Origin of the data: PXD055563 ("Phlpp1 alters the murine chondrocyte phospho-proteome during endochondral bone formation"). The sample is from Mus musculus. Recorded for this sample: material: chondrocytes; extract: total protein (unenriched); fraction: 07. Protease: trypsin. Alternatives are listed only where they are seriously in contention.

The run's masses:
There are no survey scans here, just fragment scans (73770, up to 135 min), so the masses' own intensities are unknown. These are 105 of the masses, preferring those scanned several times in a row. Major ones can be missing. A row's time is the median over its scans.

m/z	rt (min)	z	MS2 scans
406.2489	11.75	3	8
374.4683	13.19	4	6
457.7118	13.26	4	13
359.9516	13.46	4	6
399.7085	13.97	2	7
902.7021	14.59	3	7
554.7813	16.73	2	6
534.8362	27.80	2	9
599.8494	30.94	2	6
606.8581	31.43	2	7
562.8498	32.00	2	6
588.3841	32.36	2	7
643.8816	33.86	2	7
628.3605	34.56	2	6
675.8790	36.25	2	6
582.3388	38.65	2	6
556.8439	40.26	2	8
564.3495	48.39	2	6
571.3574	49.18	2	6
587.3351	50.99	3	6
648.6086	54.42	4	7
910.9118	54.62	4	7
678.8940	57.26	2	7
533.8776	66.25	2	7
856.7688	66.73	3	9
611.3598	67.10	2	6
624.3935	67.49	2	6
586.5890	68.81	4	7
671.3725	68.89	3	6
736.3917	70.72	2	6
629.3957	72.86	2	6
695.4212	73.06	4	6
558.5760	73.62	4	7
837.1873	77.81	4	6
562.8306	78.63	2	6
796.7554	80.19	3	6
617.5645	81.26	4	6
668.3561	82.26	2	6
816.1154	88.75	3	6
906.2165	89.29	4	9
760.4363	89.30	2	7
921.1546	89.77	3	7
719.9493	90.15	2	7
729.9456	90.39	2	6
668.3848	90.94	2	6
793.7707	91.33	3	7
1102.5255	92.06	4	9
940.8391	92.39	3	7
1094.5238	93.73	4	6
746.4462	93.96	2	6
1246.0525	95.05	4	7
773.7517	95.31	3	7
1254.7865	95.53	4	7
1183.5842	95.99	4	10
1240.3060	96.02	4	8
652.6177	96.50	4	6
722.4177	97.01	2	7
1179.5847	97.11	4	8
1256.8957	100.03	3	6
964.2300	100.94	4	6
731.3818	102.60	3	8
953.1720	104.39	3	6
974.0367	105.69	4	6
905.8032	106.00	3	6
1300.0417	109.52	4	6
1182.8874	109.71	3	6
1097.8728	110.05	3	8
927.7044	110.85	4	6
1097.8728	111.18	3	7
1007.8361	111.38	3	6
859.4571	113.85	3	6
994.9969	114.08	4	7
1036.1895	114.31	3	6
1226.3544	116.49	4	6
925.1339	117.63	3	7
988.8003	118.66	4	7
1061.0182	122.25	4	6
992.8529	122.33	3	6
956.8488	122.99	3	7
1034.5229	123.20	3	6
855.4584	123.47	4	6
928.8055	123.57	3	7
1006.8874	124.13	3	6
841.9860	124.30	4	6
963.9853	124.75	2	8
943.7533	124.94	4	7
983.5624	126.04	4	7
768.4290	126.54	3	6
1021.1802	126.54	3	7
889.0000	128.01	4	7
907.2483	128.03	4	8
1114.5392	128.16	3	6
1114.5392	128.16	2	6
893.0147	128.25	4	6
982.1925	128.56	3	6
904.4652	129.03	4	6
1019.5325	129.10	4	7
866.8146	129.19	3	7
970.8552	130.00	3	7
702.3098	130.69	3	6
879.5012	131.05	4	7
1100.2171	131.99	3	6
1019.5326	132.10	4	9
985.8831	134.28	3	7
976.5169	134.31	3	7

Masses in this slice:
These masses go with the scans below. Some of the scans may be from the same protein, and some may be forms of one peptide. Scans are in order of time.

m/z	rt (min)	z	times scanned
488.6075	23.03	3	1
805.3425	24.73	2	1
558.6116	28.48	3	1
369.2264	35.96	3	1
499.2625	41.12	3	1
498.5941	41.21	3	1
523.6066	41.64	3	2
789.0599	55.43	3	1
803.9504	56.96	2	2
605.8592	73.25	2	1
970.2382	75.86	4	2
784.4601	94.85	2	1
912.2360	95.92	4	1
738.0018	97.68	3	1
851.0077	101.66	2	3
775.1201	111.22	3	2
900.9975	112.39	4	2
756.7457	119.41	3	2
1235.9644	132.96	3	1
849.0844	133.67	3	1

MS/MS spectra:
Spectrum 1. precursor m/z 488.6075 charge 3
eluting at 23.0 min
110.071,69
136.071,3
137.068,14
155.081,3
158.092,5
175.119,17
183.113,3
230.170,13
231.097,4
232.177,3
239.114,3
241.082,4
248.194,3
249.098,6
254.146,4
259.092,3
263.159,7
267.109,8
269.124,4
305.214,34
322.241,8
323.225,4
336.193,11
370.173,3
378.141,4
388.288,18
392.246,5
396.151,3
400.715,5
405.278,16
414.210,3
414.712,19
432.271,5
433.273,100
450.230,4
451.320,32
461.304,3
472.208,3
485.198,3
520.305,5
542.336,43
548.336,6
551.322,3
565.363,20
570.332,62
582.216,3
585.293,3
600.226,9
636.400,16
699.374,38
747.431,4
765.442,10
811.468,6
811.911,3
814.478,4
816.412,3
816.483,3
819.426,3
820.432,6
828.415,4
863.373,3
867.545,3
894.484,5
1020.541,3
Best match: (+304.21)-QHEEANK(+304.21) (99%)
Interpreted peaks:
110.071,69 Imm-H
136.071,3 unassigned
137.068,14 unassigned
155.081,3 unassigned
158.092,5 unassigned
175.119,17 unassigned
183.113,3 unassigned
230.170,13 unassigned
231.097,4 int EE-CO
232.177,3 unassigned
239.114,3 int HE-CO
241.082,4 int EE-H2O
248.194,3 unassigned
249.098,6 int HE-H2O
254.146,4 unassigned
259.092,3 int EE
263.159,7 unassigned
267.109,8 int HE
269.124,4 unassigned
305.214,34 intact tag
322.241,8 unassigned
323.225,4 unassigned
336.193,11 unassigned
370.173,3 unassigned
378.141,4 int HEE-H2O
388.288,18 unassigned
392.246,5 unassigned
396.151,3 int HEE
400.715,5 unassigned
405.278,16 a1
414.210,3 unassigned
414.712,19 b4^2
432.271,5 unassigned
433.273,100 b1
450.230,4 b5^2
451.320,32 y1
461.304,3 unassigned
472.208,3 unassigned
485.198,3 unassigned
520.305,5 unassigned
542.336,43 a2
548.336,6 y2-NH3
551.322,3 unassigned
565.363,20 y2
570.332,62 b2
582.216,3 unassigned
585.293,3 unassigned
600.226,9 unassigned
636.400,16 y3
699.374,38 b3
747.431,4 y4-H2O
765.442,10 y4
811.468,6 unassigned
811.911,3 unassigned
814.478,4 unassigned
816.412,3 unassigned
816.483,3 unassigned
819.426,3 unassigned
820.432,6 unassigned
828.415,4 b4
863.373,3 unassigned
867.545,3 unassigned
894.484,5 y5
1020.541,3 unassigned

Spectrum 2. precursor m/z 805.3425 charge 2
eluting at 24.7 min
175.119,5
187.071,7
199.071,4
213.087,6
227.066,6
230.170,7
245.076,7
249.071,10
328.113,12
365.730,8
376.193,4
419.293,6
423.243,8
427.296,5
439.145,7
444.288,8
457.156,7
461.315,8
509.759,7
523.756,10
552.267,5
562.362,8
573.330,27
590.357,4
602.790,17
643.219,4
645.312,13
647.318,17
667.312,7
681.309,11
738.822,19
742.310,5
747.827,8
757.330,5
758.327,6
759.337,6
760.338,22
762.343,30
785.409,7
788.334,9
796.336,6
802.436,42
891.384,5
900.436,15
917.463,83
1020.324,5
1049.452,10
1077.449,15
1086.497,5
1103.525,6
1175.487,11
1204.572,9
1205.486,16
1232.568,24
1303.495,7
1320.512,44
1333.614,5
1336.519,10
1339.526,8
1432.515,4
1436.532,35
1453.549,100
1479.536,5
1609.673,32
Best match: (+304.21)-REPDDEGEEDD (99%)
Interpreted peaks:
175.119,5 unassigned
187.071,7 unassigned
199.071,4 unassigned
213.087,6 unassigned
227.066,6 unassigned
230.170,7 unassigned
245.076,7 unassigned
249.071,10 y2
328.113,12 int PDD
365.730,8 unassigned
376.193,4 unassigned
419.293,6 unassigned
423.243,8 unassigned
427.296,5 unassigned
439.145,7 unassigned
444.288,8 unassigned
457.156,7 int EPDD
461.315,8 b1
509.759,7 unassigned
523.756,10 b6^2
552.267,5 b7^2
562.362,8 a2
573.330,27 b2-NH3
590.357,4 b2
602.790,17 unassigned
643.219,4 int PDDEGE
645.312,13 unassigned
647.318,17 unassigned
667.312,7 unassigned
681.309,11 b9^2
738.822,19 b10^2
742.310,5 unassigned
747.827,8 unassigned
757.330,5 unassigned
758.327,6 unassigned
759.337,6 unassigned
760.338,22 unassigned
762.343,30 unassigned
785.409,7 b4-NH3
788.334,9 unassigned
796.336,6 prec-H2O^2
802.436,42 b4
891.384,5 unassigned
900.436,15 b5-NH3
917.463,83 b5
1020.324,5 y9
1049.452,10 unassigned
1077.449,15 unassigned
1086.497,5 b7-NH3
1103.525,6 b7
1175.487,11 unassigned
1204.572,9 a8
1205.486,16 unassigned
1232.568,24 b8
1303.495,7 unassigned
1320.512,44 unassigned
1333.614,5 unassigned
1336.519,10 unassigned
1339.526,8 unassigned
1432.515,4 unassigned
1436.532,35 unassigned
1453.549,100 unassigned
1479.536,5 unassigned
1609.673,32 prec

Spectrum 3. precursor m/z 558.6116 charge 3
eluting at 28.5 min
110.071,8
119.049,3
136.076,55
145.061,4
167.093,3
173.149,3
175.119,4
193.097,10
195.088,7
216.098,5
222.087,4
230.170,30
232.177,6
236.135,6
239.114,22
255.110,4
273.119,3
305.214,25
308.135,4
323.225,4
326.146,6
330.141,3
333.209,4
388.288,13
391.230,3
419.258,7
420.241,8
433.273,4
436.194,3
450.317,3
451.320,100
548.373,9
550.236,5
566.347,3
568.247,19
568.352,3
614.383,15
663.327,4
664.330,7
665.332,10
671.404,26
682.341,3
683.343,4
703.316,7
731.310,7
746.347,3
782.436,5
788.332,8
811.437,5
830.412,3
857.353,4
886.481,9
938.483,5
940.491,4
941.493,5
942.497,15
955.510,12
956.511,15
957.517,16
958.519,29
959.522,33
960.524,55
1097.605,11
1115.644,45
Best match: THSQGGYGSQGYK(+304.21) (99%)
Interpreted peaks:
110.071,8 Imm-H
119.049,3 unassigned
136.076,55 Imm-Y
145.061,4 unassigned
167.093,3 unassigned
173.149,3 unassigned
175.119,4 unassigned
193.097,10 unassigned
195.088,7 unassigned
216.098,5 unassigned
222.087,4 unassigned
230.170,30 unassigned
232.177,6 unassigned
236.135,6 unassigned
239.114,22 b2
255.110,4 int SQG-H2O
273.119,3 int SQG
305.214,25 intact tag
308.135,4 b3-H2O
323.225,4 unassigned
326.146,6 b3
330.141,3 int SQGG
333.209,4 unassigned
388.288,13 unassigned
391.230,3 unassigned
419.258,7 unassigned
420.241,8 unassigned
433.273,4 unassigned
436.194,3 b4-H2O
450.317,3 unassigned
451.320,100 y1
548.373,9 unassigned
550.236,5 b6-H2O
566.347,3 unassigned
568.247,19 b6
568.352,3 unassigned
614.383,15 y2
663.327,4 unassigned
664.330,7 unassigned
665.332,10 unassigned
671.404,26 y3
682.341,3 unassigned
683.343,4 unassigned
703.316,7 a7
731.310,7 b7
746.347,3 unassigned
782.436,5 y4-NH3
788.332,8 b8
811.437,5 unassigned
830.412,3 unassigned
857.353,4 b9-H2O
886.481,9 unassigned
938.483,5 unassigned
940.491,4 unassigned
941.493,5 unassigned
942.497,15 unassigned
955.510,12 unassigned
956.511,15 unassigned
957.517,16 unassigned
958.519,29 unassigned
959.522,33 unassigned
960.524,55 unassigned
1097.605,11 unassigned
1115.644,45 unassigned

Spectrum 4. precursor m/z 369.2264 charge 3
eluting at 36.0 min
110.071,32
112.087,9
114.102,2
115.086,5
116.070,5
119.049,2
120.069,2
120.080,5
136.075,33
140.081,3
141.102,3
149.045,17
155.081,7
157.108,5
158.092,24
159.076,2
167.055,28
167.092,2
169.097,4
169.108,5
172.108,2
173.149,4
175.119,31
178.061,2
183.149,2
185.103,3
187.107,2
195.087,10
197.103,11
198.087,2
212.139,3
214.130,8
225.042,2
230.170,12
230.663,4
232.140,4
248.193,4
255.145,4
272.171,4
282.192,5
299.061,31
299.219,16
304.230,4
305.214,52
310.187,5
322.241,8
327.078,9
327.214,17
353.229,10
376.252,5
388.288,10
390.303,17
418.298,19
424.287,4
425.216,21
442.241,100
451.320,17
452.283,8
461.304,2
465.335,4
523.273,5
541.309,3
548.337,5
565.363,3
Best match: RGLDVNK(+304.21) (98%)
Interpreted peaks:
110.071,32 unassigned
112.087,9 Imm-R-NH3
114.102,2 unassigned
115.086,5 unassigned
116.070,5 unassigned
119.049,2 unassigned
120.069,2 unassigned
120.080,5 unassigned
136.075,33 unassigned
140.081,3 unassigned
141.102,3 unassigned
149.045,17 unassigned
155.081,7 unassigned
157.108,5 unassigned
158.092,24 unassigned
159.076,2 unassigned
167.055,28 unassigned
167.092,2 unassigned
169.097,4 unassigned
169.108,5 unassigned
172.108,2 unassigned
173.149,4 unassigned
175.119,31 unassigned
178.061,2 unassigned
183.149,2 unassigned
185.103,3 unassigned
187.107,2 unassigned
195.087,10 unassigned
197.103,11 b2-NH3
198.087,2 unassigned
212.139,3 unassigned
214.130,8 b2
225.042,2 unassigned
230.170,12 unassigned
230.663,4 unassigned
232.140,4 unassigned
248.193,4 unassigned
255.145,4 unassigned
272.171,4 unassigned
282.192,5 unassigned
299.061,31 unassigned
299.219,16 a3
304.230,4 unassigned
305.214,52 intact tag
310.187,5 b3-NH3
322.241,8 unassigned
327.078,9 unassigned
327.214,17 b3
353.229,10 unassigned
376.252,5 unassigned
388.288,10 unassigned
390.303,17 unassigned
418.298,19 unassigned
424.287,4 unassigned
425.216,21 b4-NH3
442.241,100 b4
451.320,17 y1
452.283,8 unassigned
461.304,2 unassigned
465.335,4 unassigned
523.273,5 unassigned
541.309,3 b5
548.337,5 y2-NH3
565.363,3 y2

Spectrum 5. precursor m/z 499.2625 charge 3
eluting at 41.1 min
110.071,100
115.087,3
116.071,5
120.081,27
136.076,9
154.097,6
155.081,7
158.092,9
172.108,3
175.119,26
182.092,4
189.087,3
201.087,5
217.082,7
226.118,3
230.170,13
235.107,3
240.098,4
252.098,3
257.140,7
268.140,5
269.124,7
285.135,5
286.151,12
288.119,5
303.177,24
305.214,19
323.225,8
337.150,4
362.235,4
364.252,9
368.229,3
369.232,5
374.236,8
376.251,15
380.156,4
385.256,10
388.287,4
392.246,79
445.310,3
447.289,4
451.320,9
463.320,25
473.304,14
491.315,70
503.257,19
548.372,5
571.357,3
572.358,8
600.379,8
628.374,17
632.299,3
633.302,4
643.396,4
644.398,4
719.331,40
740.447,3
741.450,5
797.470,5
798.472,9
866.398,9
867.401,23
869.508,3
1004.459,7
Best match: (+304.21)-SVHFSEAEQR selected as M+2 (99%)
Interpreted peaks:
110.071,100 Imm-H
115.087,3 unassigned
116.071,5 unassigned
120.081,27 Imm-F
136.076,9 unassigned
154.097,6 unassigned
155.081,7 unassigned
158.092,9 y1-NH3
172.108,3 unassigned
175.119,26 y1
182.092,4 unassigned
189.087,3 int SE-CO
201.087,5 int EA
217.082,7 int SE
226.118,3 unassigned
230.170,13 unassigned
235.107,3 int FS
240.098,4 unassigned
252.098,3 unassigned
257.140,7 int HF-CO
268.140,5 unassigned
269.124,7 unassigned
285.135,5 int HF
286.151,12 y2-NH3
288.119,5 int SEA
303.177,24 y2
305.214,19 intact tag
323.225,8 unassigned
337.150,4 unassigned
362.235,4 unassigned
364.252,9 a1
368.229,3 unassigned
369.232,5 unassigned
374.236,8 unassigned
376.251,15 unassigned
380.156,4 unassigned
385.256,10 unassigned
388.287,4 unassigned
392.246,79 b1
445.310,3 unassigned
447.289,4 unassigned
451.320,9 unassigned
463.320,25 a2
473.304,14 b2-H2O
491.315,70 b2
503.257,19 y4
548.372,5 unassigned
571.357,3 unassigned
572.358,8 unassigned
600.379,8 a3
628.374,17 b3
632.299,3 y5
633.302,4 y5 13C
643.396,4 unassigned
644.398,4 unassigned
719.331,40 y6
740.447,3 unassigned
741.450,5 unassigned
797.470,5 unassigned
798.472,9 unassigned
866.398,9 y7
867.401,23 y7 13C
869.508,3 unassigned
1004.459,7 unassigned

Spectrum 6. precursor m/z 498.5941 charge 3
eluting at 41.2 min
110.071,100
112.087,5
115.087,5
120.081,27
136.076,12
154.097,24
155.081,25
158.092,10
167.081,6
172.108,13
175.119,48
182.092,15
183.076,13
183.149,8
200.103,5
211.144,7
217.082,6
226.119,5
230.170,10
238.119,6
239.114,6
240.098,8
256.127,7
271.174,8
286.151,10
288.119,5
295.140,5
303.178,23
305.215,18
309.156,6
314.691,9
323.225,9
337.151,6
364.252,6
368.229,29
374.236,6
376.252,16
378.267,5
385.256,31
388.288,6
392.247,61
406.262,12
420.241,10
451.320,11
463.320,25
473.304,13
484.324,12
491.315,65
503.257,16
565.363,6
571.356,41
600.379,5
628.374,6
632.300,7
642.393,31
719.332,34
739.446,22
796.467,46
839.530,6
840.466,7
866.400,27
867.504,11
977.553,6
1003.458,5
Best match: (+304.21)-SVHFSEAEQR (99%)
Interpreted peaks:
110.071,100 Imm-H
112.087,5 Imm-R-NH3
115.087,5 unassigned
120.081,27 Imm-F
136.076,12 unassigned
154.097,24 unassigned
155.081,25 unassigned
158.092,10 y1-NH3
167.081,6 unassigned
172.108,13 unassigned
175.119,48 y1
182.092,15 unassigned
183.076,13 unassigned
183.149,8 unassigned
200.103,5 unassigned
211.144,7 unassigned
217.082,6 int SE
226.119,5 unassigned
230.170,10 unassigned
238.119,6 unassigned
239.114,6 unassigned
240.098,8 unassigned
256.127,7 unassigned
271.174,8 unassigned
286.151,10 y2-NH3
288.119,5 int SEA
295.140,5 unassigned
303.178,23 y2
305.215,18 intact tag
309.156,6 unassigned
314.691,9 b3^2
323.225,9 unassigned
337.151,6 unassigned
364.252,6 a1
368.229,29 unassigned
374.236,6 unassigned
376.252,16 unassigned
378.267,5 unassigned
385.256,31 unassigned
388.288,6 unassigned
392.247,61 b1
406.262,12 unassigned
420.241,10 unassigned
451.320,11 unassigned
463.320,25 a2
473.304,13 b2-H2O
484.324,12 unassigned
491.315,65 b2
503.257,16 y4
565.363,6 unassigned
571.356,41 unassigned
600.379,5 a3
628.374,6 b3
632.300,7 y5
642.393,31 unassigned
719.332,34 y6
739.446,22 unassigned
796.467,46 unassigned
839.530,6 unassigned
840.466,7 unassigned
866.400,27 y7
867.504,11 unassigned
977.553,6 unassigned
1003.458,5 y8

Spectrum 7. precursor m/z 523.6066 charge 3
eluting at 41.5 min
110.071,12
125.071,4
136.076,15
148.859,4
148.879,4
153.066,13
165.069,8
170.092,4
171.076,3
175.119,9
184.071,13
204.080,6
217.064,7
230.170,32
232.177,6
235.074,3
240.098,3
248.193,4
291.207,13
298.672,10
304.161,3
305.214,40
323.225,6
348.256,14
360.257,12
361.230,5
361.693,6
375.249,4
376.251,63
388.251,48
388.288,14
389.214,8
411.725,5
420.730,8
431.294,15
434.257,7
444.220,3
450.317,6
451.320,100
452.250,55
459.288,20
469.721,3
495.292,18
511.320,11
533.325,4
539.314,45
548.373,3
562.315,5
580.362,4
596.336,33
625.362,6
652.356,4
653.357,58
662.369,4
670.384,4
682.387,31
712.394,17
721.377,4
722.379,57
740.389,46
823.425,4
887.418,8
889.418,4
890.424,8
Best match: (+304.21)-AYGGSM(+15.99)C(+57.02)AK(+304.21) (99%)
Interpreted peaks:
110.071,12 unassigned
125.071,4 unassigned
136.076,15 Imm-Y
148.859,4 unassigned
148.879,4 unassigned
153.066,13 unassigned
165.069,8 unassigned
170.092,4 unassigned
171.076,3 unassigned
175.119,9 unassigned
184.071,13 unassigned
204.080,6 unassigned
217.064,7 int SM(+15.99)-H2O
230.170,32 unassigned
232.177,6 unassigned
235.074,3 int SM(+15.99)
240.098,3 unassigned
248.193,4 unassigned
291.207,13 unassigned
298.672,10 unassigned
304.161,3 unassigned
305.214,40 intact tag
323.225,6 unassigned
348.256,14 a1
360.257,12 unassigned
361.230,5 unassigned
361.693,6 unassigned
375.249,4 unassigned
376.251,63 b1
388.251,48 unassigned
388.288,14 unassigned
389.214,8 unassigned
411.725,5 unassigned
420.730,8 unassigned
431.294,15 unassigned
434.257,7 unassigned
444.220,3 unassigned
450.317,6 unassigned
451.320,100 y1
452.250,55 unassigned
459.288,20 unassigned
469.721,3 unassigned
495.292,18 unassigned
511.320,11 a2
533.325,4 unassigned
539.314,45 b2
548.373,3 unassigned
562.315,5 unassigned
580.362,4 unassigned
596.336,33 b3
625.362,6 a4
652.356,4 unassigned
653.357,58 b4
662.369,4 unassigned
670.384,4 unassigned
682.387,31 y3
712.394,17 a5
721.377,4 unassigned
722.379,57 b5-H2O
740.389,46 b5
823.425,4 b6-CH4SO
887.418,8 b6
889.418,4 unassigned
890.424,8 unassigned

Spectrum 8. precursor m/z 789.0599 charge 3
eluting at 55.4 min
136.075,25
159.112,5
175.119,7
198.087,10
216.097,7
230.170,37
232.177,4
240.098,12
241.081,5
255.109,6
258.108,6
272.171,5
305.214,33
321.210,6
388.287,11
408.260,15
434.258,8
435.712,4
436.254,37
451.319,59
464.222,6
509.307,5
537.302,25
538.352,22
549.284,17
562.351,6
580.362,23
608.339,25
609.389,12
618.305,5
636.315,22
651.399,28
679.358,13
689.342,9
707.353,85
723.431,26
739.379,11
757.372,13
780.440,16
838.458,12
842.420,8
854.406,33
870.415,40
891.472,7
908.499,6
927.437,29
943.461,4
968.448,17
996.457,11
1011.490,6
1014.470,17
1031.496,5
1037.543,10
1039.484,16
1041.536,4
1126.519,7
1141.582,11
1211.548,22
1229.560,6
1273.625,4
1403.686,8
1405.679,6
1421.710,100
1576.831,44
Best match: (+304.21)-EDSAYGSQSVEQEAEK(+304.21) (99%)
Interpreted peaks:
136.075,25 Imm-Y
159.112,5 unassigned
175.119,7 unassigned
198.087,10 int SQ-H2O
216.097,7 int SQ
230.170,37 unassigned
232.177,4 unassigned
240.098,12 int EQ-H2O
241.081,5 unassigned
255.109,6 unassigned
258.108,6 int EQ
272.171,5 unassigned
305.214,33 intact tag
321.210,6 unassigned
388.287,11 unassigned
408.260,15 unassigned
434.258,8 b1
435.712,4 unassigned
436.254,37 unassigned
451.319,59 y1
464.222,6 unassigned
509.307,5 unassigned
537.302,25 unassigned
538.352,22 unassigned
549.284,17 b2
562.351,6 y2-H2O
580.362,23 y2
608.339,25 unassigned
609.389,12 unassigned
618.305,5 b3-H2O
636.315,22 b3
651.399,28 y3
679.358,13 a4
689.342,9 b4-H2O
707.353,85 b4
723.431,26 unassigned
739.379,11 y11-H2O^2
757.372,13 unassigned
780.440,16 y4
838.458,12 unassigned
842.420,8 a5
854.406,33 unassigned
870.415,40 b5
891.472,7 y5-NH3
908.499,6 y5
927.437,29 b6
943.461,4 unassigned
968.448,17 unassigned
996.457,11 b7-H2O
1011.490,6 unassigned
1014.470,17 b7
1031.496,5 unassigned
1037.543,10 y6
1039.484,16 unassigned
1041.536,4 unassigned
1126.519,7 unassigned
1141.582,11 unassigned
1211.548,22 b9-H2O
1229.560,6 b9
1273.625,4 unassigned
1403.686,8 unassigned
1405.679,6 unassigned
1421.710,100 y10-NH3
1576.831,44 unassigned

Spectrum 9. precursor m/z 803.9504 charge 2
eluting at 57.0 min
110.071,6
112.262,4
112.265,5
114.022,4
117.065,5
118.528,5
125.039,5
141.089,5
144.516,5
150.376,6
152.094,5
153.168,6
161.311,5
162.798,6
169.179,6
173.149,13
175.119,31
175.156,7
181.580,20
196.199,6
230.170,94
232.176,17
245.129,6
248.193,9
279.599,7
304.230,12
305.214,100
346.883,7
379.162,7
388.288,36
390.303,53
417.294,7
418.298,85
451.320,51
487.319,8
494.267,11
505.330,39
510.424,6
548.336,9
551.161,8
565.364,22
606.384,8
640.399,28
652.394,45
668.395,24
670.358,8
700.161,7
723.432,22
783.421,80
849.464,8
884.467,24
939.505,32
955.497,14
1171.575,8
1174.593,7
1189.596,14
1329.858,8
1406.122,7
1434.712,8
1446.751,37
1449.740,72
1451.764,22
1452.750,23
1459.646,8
Best match: (+304.21)-LSYN(+0.98)TASNK(+304.21) (99%)
Interpreted peaks:
110.071,6 unassigned
112.262,4 unassigned
112.265,5 unassigned
114.022,4 unassigned
117.065,5 unassigned
118.528,5 unassigned
125.039,5 unassigned
141.089,5 unassigned
144.516,5 unassigned
150.376,6 unassigned
152.094,5 unassigned
153.168,6 unassigned
161.311,5 unassigned
162.798,6 unassigned
169.179,6 unassigned
173.149,13 unassigned
175.119,31 unassigned
175.156,7 unassigned
181.580,20 unassigned
196.199,6 unassigned
230.170,94 unassigned
232.176,17 unassigned
245.129,6 unassigned
248.193,9 unassigned
279.599,7 unassigned
304.230,12 unassigned
305.214,100 intact tag
346.883,7 unassigned
379.162,7 unassigned
388.288,36 unassigned
390.303,53 a1
417.294,7 unassigned
418.298,85 b1
451.320,51 y1
487.319,8 b2-H2O
494.267,11 unassigned
505.330,39 b2
510.424,6 unassigned
548.336,9 y2-NH3
551.161,8 unassigned
565.364,22 y2
606.384,8 unassigned
640.399,28 a3
652.394,45 y3
668.395,24 b3
670.358,8 unassigned
700.161,7 unassigned
723.432,22 y4
783.421,80 b4
849.464,8 unassigned
884.467,24 b5
939.505,32 y6
955.497,14 b6
1171.575,8 unassigned
1174.593,7 unassigned
1189.596,14 y8
1329.858,8 unassigned
1406.122,7 unassigned
1434.712,8 unassigned
1446.751,37 unassigned
1449.740,72 unassigned
1451.764,22 unassigned
1452.750,23 unassigned
1459.646,8 unassigned

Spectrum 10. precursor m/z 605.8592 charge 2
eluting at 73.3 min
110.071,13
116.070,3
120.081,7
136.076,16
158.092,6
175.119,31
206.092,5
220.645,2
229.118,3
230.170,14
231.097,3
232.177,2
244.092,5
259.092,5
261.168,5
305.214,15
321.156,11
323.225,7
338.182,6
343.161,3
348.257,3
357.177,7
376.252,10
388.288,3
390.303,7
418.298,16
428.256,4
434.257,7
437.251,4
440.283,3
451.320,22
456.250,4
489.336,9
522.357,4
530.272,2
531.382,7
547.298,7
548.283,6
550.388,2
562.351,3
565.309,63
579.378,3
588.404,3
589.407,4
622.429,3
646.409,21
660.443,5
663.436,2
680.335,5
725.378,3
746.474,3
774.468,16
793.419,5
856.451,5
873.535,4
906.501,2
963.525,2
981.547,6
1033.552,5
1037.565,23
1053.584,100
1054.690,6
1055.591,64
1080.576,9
Best match: (+304.21)-IIDQVYR (99%)
Interpreted peaks:
110.071,13 unassigned
116.070,3 unassigned
120.081,7 unassigned
136.076,16 Imm-Y
158.092,6 y1-NH3
175.119,31 y1
206.092,5 unassigned
220.645,2 unassigned
229.118,3 unassigned
230.170,14 unassigned
231.097,3 unassigned
232.177,2 unassigned
244.092,5 unassigned
259.092,5 unassigned
261.168,5 unassigned
305.214,15 intact tag
321.156,11 y2-NH3
323.225,7 unassigned
338.182,6 y2
343.161,3 int DQV
348.257,3 unassigned
357.177,7 int IDQ
376.252,10 unassigned
388.288,3 unassigned
390.303,7 a1
418.298,16 b1
428.256,4 unassigned
434.257,7 unassigned
437.251,4 y3
440.283,3 unassigned
451.320,22 unassigned
456.250,4 unassigned
489.336,9 unassigned
522.357,4 unassigned
530.272,2 unassigned
531.382,7 b2
547.298,7 y4-H2O
548.283,6 y4-NH3
550.388,2 unassigned
562.351,3 unassigned
565.309,63 y4
579.378,3 unassigned
588.404,3 unassigned
589.407,4 unassigned
622.429,3 unassigned
646.409,21 b3
660.443,5 unassigned
663.436,2 unassigned
680.335,5 y5
725.378,3 unassigned
746.474,3 a4
774.468,16 b4
793.419,5 y6
856.451,5 unassigned
873.535,4 b5
906.501,2 unassigned
963.525,2 unassigned
981.547,6 unassigned
1033.552,5 unassigned
1037.565,23 unassigned
1053.584,100 unassigned
1054.690,6 unassigned
1055.591,64 unassigned
1080.576,9 unassigned

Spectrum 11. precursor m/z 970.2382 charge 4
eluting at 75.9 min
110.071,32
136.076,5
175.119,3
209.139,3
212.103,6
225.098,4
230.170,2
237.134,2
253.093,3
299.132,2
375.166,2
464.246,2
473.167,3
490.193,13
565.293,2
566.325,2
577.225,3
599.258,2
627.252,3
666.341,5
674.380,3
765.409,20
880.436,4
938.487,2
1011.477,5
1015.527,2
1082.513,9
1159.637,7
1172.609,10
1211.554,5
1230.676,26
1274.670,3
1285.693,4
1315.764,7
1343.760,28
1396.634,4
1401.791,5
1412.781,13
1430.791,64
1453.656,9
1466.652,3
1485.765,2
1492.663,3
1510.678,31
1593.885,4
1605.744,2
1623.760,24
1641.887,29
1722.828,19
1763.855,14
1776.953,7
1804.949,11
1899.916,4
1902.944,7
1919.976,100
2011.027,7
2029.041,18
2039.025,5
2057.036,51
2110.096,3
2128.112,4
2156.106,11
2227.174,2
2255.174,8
Best match: (+304.21)-TERPVNSAALSPNYDHVVLGGGQEAMDVTTTSTR (99%)
Interpreted peaks:
110.071,32 Imm-H
136.076,5 Imm-Y
175.119,3 y1
209.139,3 int HV-CO
212.103,6 int PN
225.098,4 int DH-CO
230.170,2 unassigned
237.134,2 int HV
253.093,3 int DH
299.132,2 int SPN
375.166,2 int PNY
464.246,2 y4
473.167,3 unassigned
490.193,13 int PNYD
565.293,2 y5
566.325,2 unassigned
577.225,3 unassigned
599.258,2 unassigned
627.252,3 int PNYDH
666.341,5 y6
674.380,3 b3-NH3
765.409,20 y7
880.436,4 y8
938.487,2 unassigned
1011.477,5 y9
1015.527,2 unassigned
1082.513,9 y10
1159.637,7 b8
1172.609,10 unassigned
1211.554,5 y11
1230.676,26 b9
1274.670,3 unassigned
1285.693,4 unassigned
1315.764,7 a10
1343.760,28 b10
1396.634,4 y13
1401.791,5 unassigned
1412.781,13 b11-H2O
1430.791,64 b11
1453.656,9 y14
1466.652,3 unassigned
1485.765,2 unassigned
1492.663,3 y15-H2O
1510.678,31 y15
1593.885,4 unassigned
1605.744,2 y16-H2O
1623.760,24 y16
1641.887,29 b13
1722.828,19 y17
1763.855,14 unassigned
1776.953,7 a14
1804.949,11 b14
1899.916,4 unassigned
1902.944,7 b15-NH3
1919.976,100 b15
2011.027,7 unassigned
2029.041,18 a16
2039.025,5 b16-H2O
2057.036,51 b16
2110.096,3 unassigned
2128.112,4 a17
2156.106,11 b17
2227.174,2 a18
2255.174,8 b18

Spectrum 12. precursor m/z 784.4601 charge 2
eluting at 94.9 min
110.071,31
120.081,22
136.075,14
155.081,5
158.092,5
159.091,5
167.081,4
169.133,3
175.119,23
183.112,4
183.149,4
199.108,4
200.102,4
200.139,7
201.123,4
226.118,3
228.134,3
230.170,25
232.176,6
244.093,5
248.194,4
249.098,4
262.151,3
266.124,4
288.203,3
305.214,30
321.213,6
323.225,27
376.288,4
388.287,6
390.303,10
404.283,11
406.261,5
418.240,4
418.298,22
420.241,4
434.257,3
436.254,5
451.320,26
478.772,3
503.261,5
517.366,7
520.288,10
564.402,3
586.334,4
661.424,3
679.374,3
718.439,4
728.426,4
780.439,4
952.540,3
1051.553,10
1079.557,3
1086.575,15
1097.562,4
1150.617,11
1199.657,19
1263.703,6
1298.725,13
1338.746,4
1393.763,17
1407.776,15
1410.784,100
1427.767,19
Best match: (+304.21)-LVGSGFSVVVGSR (99%)
Interpreted peaks:
110.071,31 unassigned
120.081,22 Imm-F
136.075,14 unassigned
155.081,5 unassigned
158.092,5 y1-NH3
159.091,5 unassigned
167.081,4 unassigned
169.133,3 unassigned
175.119,23 y1
183.112,4 unassigned
183.149,4 unassigned
199.108,4 unassigned
200.102,4 unassigned
200.139,7 unassigned
201.123,4 unassigned
226.118,3 unassigned
228.134,3 unassigned
230.170,25 unassigned
232.176,6 unassigned
244.093,5 unassigned
248.194,4 unassigned
249.098,4 unassigned
262.151,3 y2
266.124,4 unassigned
288.203,3 unassigned
305.214,30 intact tag
321.213,6 unassigned
323.225,27 unassigned
376.288,4 unassigned
388.287,6 unassigned
390.303,10 a1
404.283,11 unassigned
406.261,5 unassigned
418.240,4 y4
418.298,22 b1
420.241,4 unassigned
434.257,3 unassigned
436.254,5 unassigned
451.320,26 unassigned
478.772,3 unassigned
503.261,5 unassigned
517.366,7 b2
520.288,10 unassigned
564.402,3 unassigned
586.334,4 unassigned
661.424,3 b4
679.374,3 unassigned
718.439,4 b5
728.426,4 unassigned
780.439,4 unassigned
952.540,3 b7
1051.553,10 y11
1079.557,3 unassigned
1086.575,15 unassigned
1097.562,4 unassigned
1150.617,11 y12
1199.657,19 unassigned
1263.703,6 unassigned
1298.725,13 unassigned
1338.746,4 unassigned
1393.763,17 unassigned
1407.776,15 unassigned
1410.784,100 unassigned
1427.767,19 unassigned

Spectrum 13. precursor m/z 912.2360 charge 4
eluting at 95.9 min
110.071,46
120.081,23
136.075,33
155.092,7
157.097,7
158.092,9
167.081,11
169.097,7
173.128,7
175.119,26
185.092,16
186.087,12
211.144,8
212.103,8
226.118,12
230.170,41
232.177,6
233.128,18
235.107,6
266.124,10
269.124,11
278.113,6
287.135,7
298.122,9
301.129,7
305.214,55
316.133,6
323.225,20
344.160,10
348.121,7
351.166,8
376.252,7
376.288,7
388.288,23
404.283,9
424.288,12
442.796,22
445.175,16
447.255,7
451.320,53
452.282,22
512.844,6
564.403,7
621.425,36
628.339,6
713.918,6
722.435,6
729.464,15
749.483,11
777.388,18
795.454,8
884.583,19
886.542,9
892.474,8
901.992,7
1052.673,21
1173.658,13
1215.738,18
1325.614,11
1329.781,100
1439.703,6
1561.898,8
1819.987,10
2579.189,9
Best match: (+304.21)-FK(+304.21)PAYNPYTEPSMEVFSYHQGLK(+304.21) (99%)
Interpreted peaks:
110.071,46 Imm-H
120.081,23 Imm-F
136.075,33 Imm-Y
155.092,7 unassigned
157.097,7 int PS-CO
158.092,9 int QG-CO
167.081,11 int PS-H2O
169.097,7 int PA
173.128,7 unassigned
175.119,26 unassigned
185.092,16 int PS
186.087,12 int QG
211.144,8 unassigned
212.103,8 int NP
226.118,12 unassigned
230.170,41 unassigned
232.177,6 unassigned
233.128,18 unassigned
235.107,6 int AY
266.124,10 int HQ
269.124,11 unassigned
278.113,6 int YN
287.135,7 unassigned
298.122,9 int PSM-H2O
301.129,7 int YH
305.214,55 intact tag
316.133,6 int PSM
323.225,20 unassigned
344.160,10 unassigned
348.121,7 int SME
351.166,8 unassigned
376.252,7 unassigned
376.288,7 unassigned
388.288,23 unassigned
404.283,9 unassigned
424.288,12 a1
442.796,22 b2^2
445.175,16 int EPSM
447.255,7 unassigned
451.320,53 y1
452.282,22 b1
512.844,6 unassigned
564.403,7 y2
621.425,36 y3
628.339,6 unassigned
713.918,6 b7^2
722.435,6 unassigned
729.464,15 unassigned
749.483,11 y4
777.388,18 unassigned
795.454,8 b8^2
884.583,19 b2
886.542,9 y5
892.474,8 unassigned
901.992,7 unassigned
1052.673,21 b4
1173.658,13 unassigned
1215.738,18 b5
1325.614,11 unassigned
1329.781,100 b6
1439.703,6 unassigned
1561.898,8 unassigned
1819.987,10 b10
2579.189,9 unassigned

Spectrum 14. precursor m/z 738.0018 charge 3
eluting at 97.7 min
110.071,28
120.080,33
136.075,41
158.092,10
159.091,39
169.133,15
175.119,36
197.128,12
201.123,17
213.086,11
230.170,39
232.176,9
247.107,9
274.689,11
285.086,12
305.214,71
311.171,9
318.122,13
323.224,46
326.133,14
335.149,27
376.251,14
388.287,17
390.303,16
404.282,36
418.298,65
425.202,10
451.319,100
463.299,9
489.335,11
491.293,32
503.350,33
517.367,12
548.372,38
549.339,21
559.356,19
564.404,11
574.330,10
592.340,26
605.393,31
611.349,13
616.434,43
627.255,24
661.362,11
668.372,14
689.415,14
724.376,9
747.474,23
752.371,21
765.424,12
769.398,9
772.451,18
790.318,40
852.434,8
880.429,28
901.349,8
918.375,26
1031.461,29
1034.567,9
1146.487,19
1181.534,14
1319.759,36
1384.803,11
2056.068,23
Best match: (+304.21)-WTC(+57.02)QWDLQYYEC(+57.02)R (99%)
Interpreted peaks:
110.071,28 unassigned
120.080,33 unassigned
136.075,41 Imm-Y
158.092,10 y1-NH3
159.091,39 Imm-W
169.133,15 unassigned
175.119,36 y1
197.128,12 unassigned
201.123,17 unassigned
213.086,11 unassigned
230.170,39 unassigned
232.176,9 unassigned
247.107,9 unassigned
274.689,11 unassigned
285.086,12 unassigned
305.214,71 intact tag
311.171,9 unassigned
318.122,13 y2-NH3
323.224,46 unassigned
326.133,14 unassigned
335.149,27 y2
376.251,14 unassigned
388.287,17 unassigned
390.303,16 unassigned
404.282,36 unassigned
418.298,65 unassigned
425.202,10 unassigned
451.319,100 unassigned
463.299,9 a1
489.335,11 unassigned
491.293,32 b1
503.350,33 unassigned
517.367,12 unassigned
548.372,38 unassigned
549.339,21 unassigned
559.356,19 unassigned
564.404,11 unassigned
574.330,10 b2-H2O
592.340,26 b2
605.393,31 unassigned
611.349,13 unassigned
616.434,43 unassigned
627.255,24 y4
661.362,11 unassigned
668.372,14 unassigned
689.415,14 unassigned
724.376,9 a3
747.474,23 unassigned
752.371,21 b3
765.424,12 unassigned
769.398,9 unassigned
772.451,18 unassigned
790.318,40 y5
852.434,8 a4
880.429,28 b4
901.349,8 y6-NH3
918.375,26 y6
1031.461,29 y7
1034.567,9 unassigned
1146.487,19 y8
1181.534,14 b6
1319.759,36 unassigned
1384.803,11 unassigned
2056.068,23 unassigned

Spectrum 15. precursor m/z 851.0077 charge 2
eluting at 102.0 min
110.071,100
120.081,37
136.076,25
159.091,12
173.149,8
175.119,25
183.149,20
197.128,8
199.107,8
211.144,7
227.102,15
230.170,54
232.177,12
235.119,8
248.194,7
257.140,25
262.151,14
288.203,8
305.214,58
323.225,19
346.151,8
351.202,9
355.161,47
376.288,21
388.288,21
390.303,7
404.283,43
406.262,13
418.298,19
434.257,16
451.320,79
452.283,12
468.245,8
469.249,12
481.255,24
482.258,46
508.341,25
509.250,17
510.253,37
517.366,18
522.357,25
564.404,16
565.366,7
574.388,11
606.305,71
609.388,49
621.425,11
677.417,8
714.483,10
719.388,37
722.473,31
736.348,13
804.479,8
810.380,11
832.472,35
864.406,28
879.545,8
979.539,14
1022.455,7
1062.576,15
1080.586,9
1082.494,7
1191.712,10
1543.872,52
Best match: (+304.21)-EGDLLFTVAK(+304.21) (99%)
Interpreted peaks:
110.071,100 unassigned
120.081,37 Imm-F
136.076,25 unassigned
159.091,12 unassigned
173.149,8 unassigned
175.119,25 unassigned
183.149,20 unassigned
197.128,8 unassigned
199.107,8 unassigned
211.144,7 unassigned
227.102,15 unassigned
230.170,54 unassigned
232.177,12 unassigned
235.119,8 unassigned
248.194,7 unassigned
257.140,25 unassigned
262.151,14 unassigned
288.203,8 unassigned
305.214,58 intact tag
323.225,19 unassigned
346.151,8 unassigned
351.202,9 unassigned
355.161,47 unassigned
376.288,21 unassigned
388.288,21 unassigned
390.303,7 unassigned
404.283,43 unassigned
406.262,13 a1
418.298,19 unassigned
434.257,16 b1
451.320,79 y1
452.283,12 unassigned
468.245,8 unassigned
469.249,12 unassigned
481.255,24 unassigned
482.258,46 unassigned
508.341,25 unassigned
509.250,17 unassigned
510.253,37 unassigned
517.366,18 unassigned
522.357,25 y2
564.404,16 unassigned
565.366,7 unassigned
574.388,11 unassigned
606.305,71 b3
609.388,49 unassigned
621.425,11 y3
677.417,8 unassigned
714.483,10 unassigned
719.388,37 b4
722.473,31 y4
736.348,13 unassigned
804.479,8 a5
810.380,11 unassigned
832.472,35 b5
864.406,28 unassigned
879.545,8 unassigned
979.539,14 b6
1022.455,7 unassigned
1062.576,15 b7-H2O
1080.586,9 b7
1082.494,7 unassigned
1191.712,10 unassigned
1543.872,52 unassigned

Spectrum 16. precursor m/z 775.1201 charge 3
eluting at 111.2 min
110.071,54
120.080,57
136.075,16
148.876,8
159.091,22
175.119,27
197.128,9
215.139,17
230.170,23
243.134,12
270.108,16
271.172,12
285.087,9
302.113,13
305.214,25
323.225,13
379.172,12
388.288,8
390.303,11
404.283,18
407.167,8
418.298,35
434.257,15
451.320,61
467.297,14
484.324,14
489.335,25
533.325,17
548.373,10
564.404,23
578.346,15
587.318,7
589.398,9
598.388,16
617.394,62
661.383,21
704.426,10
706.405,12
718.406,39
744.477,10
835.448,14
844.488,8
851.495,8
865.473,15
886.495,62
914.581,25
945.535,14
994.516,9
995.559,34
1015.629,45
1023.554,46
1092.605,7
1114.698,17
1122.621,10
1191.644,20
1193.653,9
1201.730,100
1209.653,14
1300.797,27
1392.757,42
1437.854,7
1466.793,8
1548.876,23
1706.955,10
Best match: (+304.21)-IAQPGDHVSVTGIFLPVLR (99%)
Interpreted peaks:
110.071,54 Imm-H
120.080,57 Imm-F
136.075,16 unassigned
148.876,8 unassigned
159.091,22 unassigned
175.119,27 y1
197.128,9 int PV
215.139,17 unassigned
230.170,23 unassigned
243.134,12 unassigned
270.108,16 int PGD
271.172,12 unassigned
285.087,9 unassigned
302.113,13 unassigned
305.214,25 intact tag
323.225,13 unassigned
379.172,12 unassigned
388.288,8 unassigned
390.303,11 a1
404.283,18 unassigned
407.167,8 int PGDH
418.298,35 b1
434.257,15 unassigned
451.320,61 unassigned
467.297,14 y4-NH3
484.324,14 y4
489.335,25 b2
533.325,17 unassigned
548.373,10 unassigned
564.404,23 unassigned
578.346,15 unassigned
587.318,7 unassigned
589.398,9 a3
598.388,16 unassigned
617.394,62 b3
661.383,21 unassigned
704.426,10 unassigned
706.405,12 unassigned
718.406,39 unassigned
744.477,10 y6
835.448,14 unassigned
844.488,8 unassigned
851.495,8 unassigned
865.473,15 unassigned
886.495,62 b6
914.581,25 y8
945.535,14 unassigned
994.516,9 unassigned
995.559,34 a7
1015.629,45 y9
1023.554,46 b7
1092.605,7 unassigned
1114.698,17 y10
1122.621,10 b8
1191.644,20 b9-H2O
1193.653,9 unassigned
1201.730,100 y11
1209.653,14 b9
1300.797,27 y12
1392.757,42 unassigned
1437.854,7 y13
1466.793,8 b12
1548.876,23 unassigned
1706.955,10 y16
Probably co-isolated: (+304.21)-EVQGFESSTFSGYFK(+304.21) [z=3] - y1 451.320, b2 533.325, y2 598.388, b3 661.383, b4 718.406, b5 865.473, b6 994.516

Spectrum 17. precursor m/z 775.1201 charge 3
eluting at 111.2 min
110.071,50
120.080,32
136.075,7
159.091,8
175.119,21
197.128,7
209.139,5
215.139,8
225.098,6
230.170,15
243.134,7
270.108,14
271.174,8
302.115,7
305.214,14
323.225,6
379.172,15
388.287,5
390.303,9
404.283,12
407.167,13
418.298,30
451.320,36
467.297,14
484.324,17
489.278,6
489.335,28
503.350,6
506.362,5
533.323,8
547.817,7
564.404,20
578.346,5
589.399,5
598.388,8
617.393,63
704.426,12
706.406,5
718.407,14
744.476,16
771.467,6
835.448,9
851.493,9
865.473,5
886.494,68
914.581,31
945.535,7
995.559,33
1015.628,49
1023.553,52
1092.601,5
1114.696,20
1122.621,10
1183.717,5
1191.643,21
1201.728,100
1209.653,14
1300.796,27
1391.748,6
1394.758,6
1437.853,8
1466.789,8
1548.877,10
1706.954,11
Same precursor as scan 16 and at about the same time. Recurring here: that scan's y6, y8, y9, y10, y11, y12, y13 and y16.
Best match: (+304.21)-IAQPGDHVSVTGIFLPVLR (99%)
Interpreted peaks:
110.071,50 Imm-H
120.080,32 Imm-F
136.075,7 unassigned
159.091,8 unassigned
175.119,21 y1
197.128,7 int PV
209.139,5 unassigned
215.139,8 unassigned
225.098,6 unassigned
230.170,15 unassigned
243.134,7 unassigned
270.108,14 int PGD
271.174,8 y2-NH3
302.115,7 unassigned
305.214,14 intact tag
323.225,6 unassigned
379.172,15 unassigned
388.287,5 unassigned
390.303,9 a1
404.283,12 unassigned
407.167,13 int PGDH
418.298,30 b1
451.320,36 unassigned
467.297,14 y4-NH3
484.324,17 y4
489.278,6 unassigned
489.335,28 b2
503.350,6 unassigned
506.362,5 unassigned
533.323,8 unassigned
547.817,7 unassigned
564.404,20 unassigned
578.346,5 unassigned
589.399,5 a3
598.388,8 unassigned
617.393,63 b3
704.426,12 unassigned
706.406,5 unassigned
718.407,14 unassigned
744.476,16 y6
771.467,6 b5
835.448,9 unassigned
851.493,9 unassigned
865.473,5 unassigned
886.494,68 b6
914.581,31 y8
945.535,7 unassigned
995.559,33 a7
1015.628,49 y9
1023.553,52 b7
1092.601,5 unassigned
1114.696,20 y10
1122.621,10 b8
1183.717,5 y11-H2O
1191.643,21 b9-H2O
1201.728,100 y11
1209.653,14 b9
1300.796,27 y12
1391.748,6 b11-H2O
1394.758,6 unassigned
1437.853,8 y13
1466.789,8 b12
1548.877,10 unassigned
1706.954,11 y16

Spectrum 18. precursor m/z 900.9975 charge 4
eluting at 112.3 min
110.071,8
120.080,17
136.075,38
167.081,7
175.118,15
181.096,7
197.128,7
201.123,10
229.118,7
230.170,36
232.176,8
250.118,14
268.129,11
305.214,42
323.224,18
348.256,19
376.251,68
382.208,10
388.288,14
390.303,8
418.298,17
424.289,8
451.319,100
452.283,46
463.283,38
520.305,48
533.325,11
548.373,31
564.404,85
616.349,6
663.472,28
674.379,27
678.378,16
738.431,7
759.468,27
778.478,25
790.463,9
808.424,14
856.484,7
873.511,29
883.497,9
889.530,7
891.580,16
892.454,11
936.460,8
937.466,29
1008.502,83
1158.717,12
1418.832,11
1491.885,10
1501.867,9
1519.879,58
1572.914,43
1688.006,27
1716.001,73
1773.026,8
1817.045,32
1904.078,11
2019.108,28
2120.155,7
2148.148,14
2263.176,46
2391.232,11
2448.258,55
Best match: (+304.21)-IDGSLVIRPYTPVTSDEDQGYVDLVIK(+304.21) (99%)
Interpreted peaks:
110.071,8 unassigned
120.080,17 unassigned
136.075,38 Imm-Y
167.081,7 unassigned
175.118,15 unassigned
181.096,7 unassigned
197.128,7 int PV
201.123,10 int SL
229.118,7 int DL
230.170,36 unassigned
232.176,8 unassigned
250.118,14 unassigned
268.129,11 unassigned
305.214,42 intact tag
323.224,18 unassigned
348.256,19 unassigned
376.251,68 unassigned
382.208,10 unassigned
388.288,14 unassigned
390.303,8 a1
418.298,17 b1
424.289,8 unassigned
451.319,100 y1
452.283,46 unassigned
463.283,38 unassigned
520.305,48 unassigned
533.325,11 b2
548.373,31 unassigned
564.404,85 y2
616.349,6 unassigned
663.472,28 y3
674.379,27 unassigned
678.378,16 unassigned
738.431,7 unassigned
759.468,27 unassigned
778.478,25 unassigned
790.463,9 b5
808.424,14 unassigned
856.484,7 unassigned
873.511,29 unassigned
883.497,9 unassigned
889.530,7 b6
891.580,16 y5
892.454,11 unassigned
936.460,8 unassigned
937.466,29 unassigned
1008.502,83 unassigned
1158.717,12 b8
1418.832,11 b10
1491.885,10 a11
1501.867,9 b11-H2O
1519.879,58 b11
1572.914,43 unassigned
1688.006,27 a13
1716.001,73 b13
1773.026,8 unassigned
1817.045,32 b14
1904.078,11 b15
2019.108,28 b16
2120.155,7 a17
2148.148,14 b17
2263.176,46 b18
2391.232,11 b19
2448.258,55 b20

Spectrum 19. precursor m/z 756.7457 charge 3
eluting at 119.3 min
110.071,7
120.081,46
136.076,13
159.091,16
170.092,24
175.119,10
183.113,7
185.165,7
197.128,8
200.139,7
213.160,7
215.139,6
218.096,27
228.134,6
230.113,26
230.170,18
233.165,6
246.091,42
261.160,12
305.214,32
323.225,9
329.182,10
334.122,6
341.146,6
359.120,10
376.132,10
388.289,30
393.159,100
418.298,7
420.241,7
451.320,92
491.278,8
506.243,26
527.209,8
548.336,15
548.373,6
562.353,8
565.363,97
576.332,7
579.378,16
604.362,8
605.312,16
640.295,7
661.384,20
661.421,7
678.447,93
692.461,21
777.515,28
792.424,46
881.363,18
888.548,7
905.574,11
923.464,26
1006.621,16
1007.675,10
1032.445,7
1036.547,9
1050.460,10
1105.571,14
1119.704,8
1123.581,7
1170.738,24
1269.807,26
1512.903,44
Best match: NMFLVGEGDSVITQVLNK(+304.21) (99%)
Interpreted peaks:
110.071,7 unassigned
120.081,46 Imm-F
136.076,13 unassigned
159.091,16 unassigned
170.092,24 unassigned
175.119,10 unassigned
183.113,7 unassigned
185.165,7 int LV-CO
197.128,8 int IT-H2O
200.139,7 int QV-CO
213.160,7 int LV
215.139,6 int IT
218.096,27 a2
228.134,6 int QV
230.113,26 int TQ
230.170,18 unassigned
233.165,6 int FL-CO
246.091,42 b2
261.160,12 int FL
305.214,32 intact tag
323.225,9 unassigned
329.182,10 int TQV
334.122,6 unassigned
341.146,6 unassigned
359.120,10 int GEGD
376.132,10 b3-NH3
388.289,30 unassigned
393.159,100 b3
418.298,7 unassigned
420.241,7 unassigned
451.320,92 y1
491.278,8 unassigned
506.243,26 b4
527.209,8 unassigned
548.336,15 y2-NH3
548.373,6 unassigned
562.353,8 unassigned
565.363,97 y2
576.332,7 unassigned
579.378,16 unassigned
604.362,8 unassigned
605.312,16 b5
640.295,7 unassigned
661.384,20 unassigned
661.421,7 y3-NH3
678.447,93 y3
692.461,21 unassigned
777.515,28 y4
792.424,46 unassigned
881.363,18 unassigned
888.548,7 y5-NH3
905.574,11 y5
923.464,26 unassigned
1006.621,16 y6
1007.675,10 unassigned
1032.445,7 b10-H2O
1036.547,9 unassigned
1050.460,10 b10
1105.571,14 unassigned
1119.704,8 y7
1123.581,7 unassigned
1170.738,24 unassigned
1269.807,26 unassigned
1512.903,44 unassigned

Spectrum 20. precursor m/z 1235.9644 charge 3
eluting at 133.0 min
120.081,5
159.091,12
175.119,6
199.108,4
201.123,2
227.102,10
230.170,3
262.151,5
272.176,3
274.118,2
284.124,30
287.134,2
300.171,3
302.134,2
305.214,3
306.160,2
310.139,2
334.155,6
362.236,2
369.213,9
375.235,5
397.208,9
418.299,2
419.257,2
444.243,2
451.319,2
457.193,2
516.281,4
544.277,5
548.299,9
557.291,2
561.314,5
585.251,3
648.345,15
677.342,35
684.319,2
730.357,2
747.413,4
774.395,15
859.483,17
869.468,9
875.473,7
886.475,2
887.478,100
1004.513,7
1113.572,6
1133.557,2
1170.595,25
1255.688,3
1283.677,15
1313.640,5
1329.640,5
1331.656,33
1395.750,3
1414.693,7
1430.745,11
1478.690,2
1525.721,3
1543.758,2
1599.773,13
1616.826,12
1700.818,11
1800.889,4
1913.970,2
Best match: (+304.21)-GGEEPLPEGLFWLLVTGQM(+15.99)PTEEQVSWLSR (99%)
Interpreted peaks:
120.081,5 Imm-F
159.091,12 Imm-W
175.119,6 y1
199.108,4 int PT
201.123,2 int VT
227.102,10 int EP
230.170,3 unassigned
262.151,5 y2
272.176,3 int WL-CO
274.118,2 int SW
284.124,30 int PEG
287.134,2 int TGQ
300.171,3 int WL
302.134,2 unassigned
305.214,3 intact tag
306.160,2 int FW-CO
310.139,2 unassigned
334.155,6 int FW
362.236,2 b1
369.213,9 unassigned
375.235,5 y3
397.208,9 int LPEG
418.299,2 unassigned
419.257,2 b2
444.243,2 unassigned
451.319,2 unassigned
457.193,2 int PTEE
516.281,4 unassigned
544.277,5 int PEGLF
548.299,9 b3
557.291,2 unassigned
561.314,5 y4
585.251,3 int PTEEQ
648.345,15 y5
677.342,35 b4
684.319,2 int PTEEQV
730.357,2 int PEGLFW
747.413,4 y6
774.395,15 b5
859.483,17 a6
869.468,9 b6-H2O
875.473,7 y7
886.475,2 unassigned
887.478,100 b6
1004.513,7 y8
1113.572,6 b8
1133.557,2 y9
1170.595,25 b9
1255.688,3 a10
1283.677,15 b10
1313.640,5 y11-H2O
1329.640,5 unassigned
1331.656,33 y11
1395.750,3 unassigned
1414.693,7 y12-CH4SO
1430.745,11 b11
1478.690,2 y12
1525.721,3 unassigned
1543.758,2 unassigned
1599.773,13 y14-CH4SO
1616.826,12 b12
1700.818,11 y15-CH4SO
1800.889,4 unassigned
1913.970,2 unassigned

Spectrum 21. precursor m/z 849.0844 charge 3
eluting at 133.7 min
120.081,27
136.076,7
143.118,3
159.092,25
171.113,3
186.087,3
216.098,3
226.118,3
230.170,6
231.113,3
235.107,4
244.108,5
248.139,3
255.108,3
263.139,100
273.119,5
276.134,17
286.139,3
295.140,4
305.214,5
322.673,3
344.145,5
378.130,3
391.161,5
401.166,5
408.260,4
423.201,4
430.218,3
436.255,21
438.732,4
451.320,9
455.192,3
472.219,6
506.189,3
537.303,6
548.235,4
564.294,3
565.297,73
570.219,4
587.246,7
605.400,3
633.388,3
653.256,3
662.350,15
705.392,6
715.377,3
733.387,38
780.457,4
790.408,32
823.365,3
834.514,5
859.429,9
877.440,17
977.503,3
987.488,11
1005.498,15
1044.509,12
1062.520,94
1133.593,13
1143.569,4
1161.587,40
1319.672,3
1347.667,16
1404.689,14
Best match: (+304.21)-MEPAGSQGVWGLDDFQFLPF (99%)
Interpreted peaks:
120.081,27 Imm-F
136.076,7 unassigned
143.118,3 int GL-CO
159.092,25 Imm-W
171.113,3 int GL
186.087,3 int QG
216.098,3 int SQ
226.118,3 int PAG
230.170,6 unassigned
231.113,3 unassigned
235.107,4 unassigned
244.108,5 int WG
248.139,3 int FQ-CO
255.108,3 int GSQ-H2O
263.139,100 y2
273.119,5 int GSQ
276.134,17 int FQ
286.139,3 int GLD
295.140,4 unassigned
305.214,5 intact tag
322.673,3 unassigned
344.145,5 int LDD
378.130,3 int DDF
391.161,5 int DFQ
401.166,5 int GLDD
408.260,4 a1
423.201,4 int FQF
430.218,3 unassigned
436.255,21 b1
438.732,4 unassigned
451.320,9 unassigned
455.192,3 unassigned
472.219,6 int WGLD
506.189,3 int DDFQ
537.303,6 a2
548.235,4 unassigned
564.294,3 unassigned
565.297,73 b2
570.219,4 unassigned
587.246,7 unassigned
605.400,3 unassigned
633.388,3 unassigned
653.256,3 unassigned
662.350,15 b3
705.392,6 a4
715.377,3 b4-H2O
733.387,38 b4
780.457,4 unassigned
790.408,32 b5
823.365,3 unassigned
834.514,5 unassigned
859.429,9 b6-H2O
877.440,17 b6
977.503,3 a7
987.488,11 b7-H2O
1005.498,15 b7
1044.509,12 b8-H2O
1062.520,94 b8
1133.593,13 a9
1143.569,4 b9-H2O
1161.587,40 b9
1319.672,3 a10
1347.667,16 b10
1404.689,14 b11

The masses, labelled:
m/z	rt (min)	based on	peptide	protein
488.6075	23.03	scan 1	(+304.21)-QHEEANK(+304.21)	Psip1
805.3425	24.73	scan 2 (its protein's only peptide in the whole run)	(+304.21)-REPDDEGEEDD	Anp32a (rests on one peptide)
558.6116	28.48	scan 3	THSQGGYGSQGYK(+304.21)	Farsa
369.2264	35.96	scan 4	RGLDVNK(+304.21)	Coro1c
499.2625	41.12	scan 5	(+304.21)-SVHFSEAEQR selected as M+2	Mcm7
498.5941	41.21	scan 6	(+304.21)-SVHFSEAEQR	Mcm7
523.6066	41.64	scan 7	(+304.21)-AYGGSM(+15.99)C(+57.02)AK(+304.21)	Rpl34
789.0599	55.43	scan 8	(+304.21)-EDSAYGSQSVEQEAEK(+304.21)	Nfkb2
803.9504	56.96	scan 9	(+304.21)-LSYN(+0.98)TASNK(+304.21)	Rpl34
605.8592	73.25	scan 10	(+304.21)-IIDQVYR	Plxnb2
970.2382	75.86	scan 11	(+304.21)-TERPVNSAALSPNYDHVVLGGGQEAMDVTTTSTR	Eif3i
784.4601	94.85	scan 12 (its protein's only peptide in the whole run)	(+304.21)-LVGSGFSVVVGSR	Steap3 (rests on one peptide)
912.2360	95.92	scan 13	(+304.21)-FK(+304.21)PAYNPYTEPSMEVFSYHQGLK(+304.21)	Farsa
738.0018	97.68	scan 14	(+304.21)-WTC(+57.02)QWDLQYYEC(+57.02)R	Plxnb2
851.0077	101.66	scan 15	(+304.21)-EGDLLFTVAK(+304.21)	Eif3i
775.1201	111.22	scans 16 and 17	(+304.21)-IAQPGDHVSVTGIFLPVLR	Mcm7
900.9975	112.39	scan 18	(+304.21)-IDGSLVIRPYTPVTSDEDQGYVDLVIK(+304.21)	Cyb5r1
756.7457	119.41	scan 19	NMFLVGEGDSVITQVLNK(+304.21)	Psip1
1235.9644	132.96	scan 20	(+304.21)-GGEEPLPEGLFWLLVTGQM(+15.99)PTEEQVSWLSR	Cs
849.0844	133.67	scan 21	(+304.21)-MEPAGSQGVWGLDDFQFLPF	Ptpa

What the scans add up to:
- Scans 1 and 19: 2 peptides of PC4 and SFRS1-interacting protein (Psip1, Q99JF8). These scans cover residues 423-440 and 447-453 of its 528 residues.
- Scans 3 and 13: 2 peptides of Phenylalanine--tRNA ligase alpha subunit (Farsa, Q8C0C7). These scans cover residues 299-311 and 405-427 of its 508 residues.
- Scans 5, 6, 16 and 17: 2 peptides of DNA replication licensing factor MCM7 (Mcm7, Q61881). These scans cover residues 264-282 and 674-683 of its 719 residues.
- Scans 7 and 9: 2 peptides of Large ribosomal subunit protein eL34 (Rpl34, Q9D1R9). These scans cover residues 11-19 and 77-85 of its 117 residues.
- Scans 10 and 14: 2 peptides of Plexin-B2 (Plxnb2, B2RXS4). These scans cover residues 637-649 and 1498-1504 of its 1842 residues.
- Scans 11 and 15: 2 peptides of Eukaryotic translation initiation factor 3 subunit I (Eif3i, Q9QZD9). These scans cover residues 21-30 and 228-261 of its 325 residues.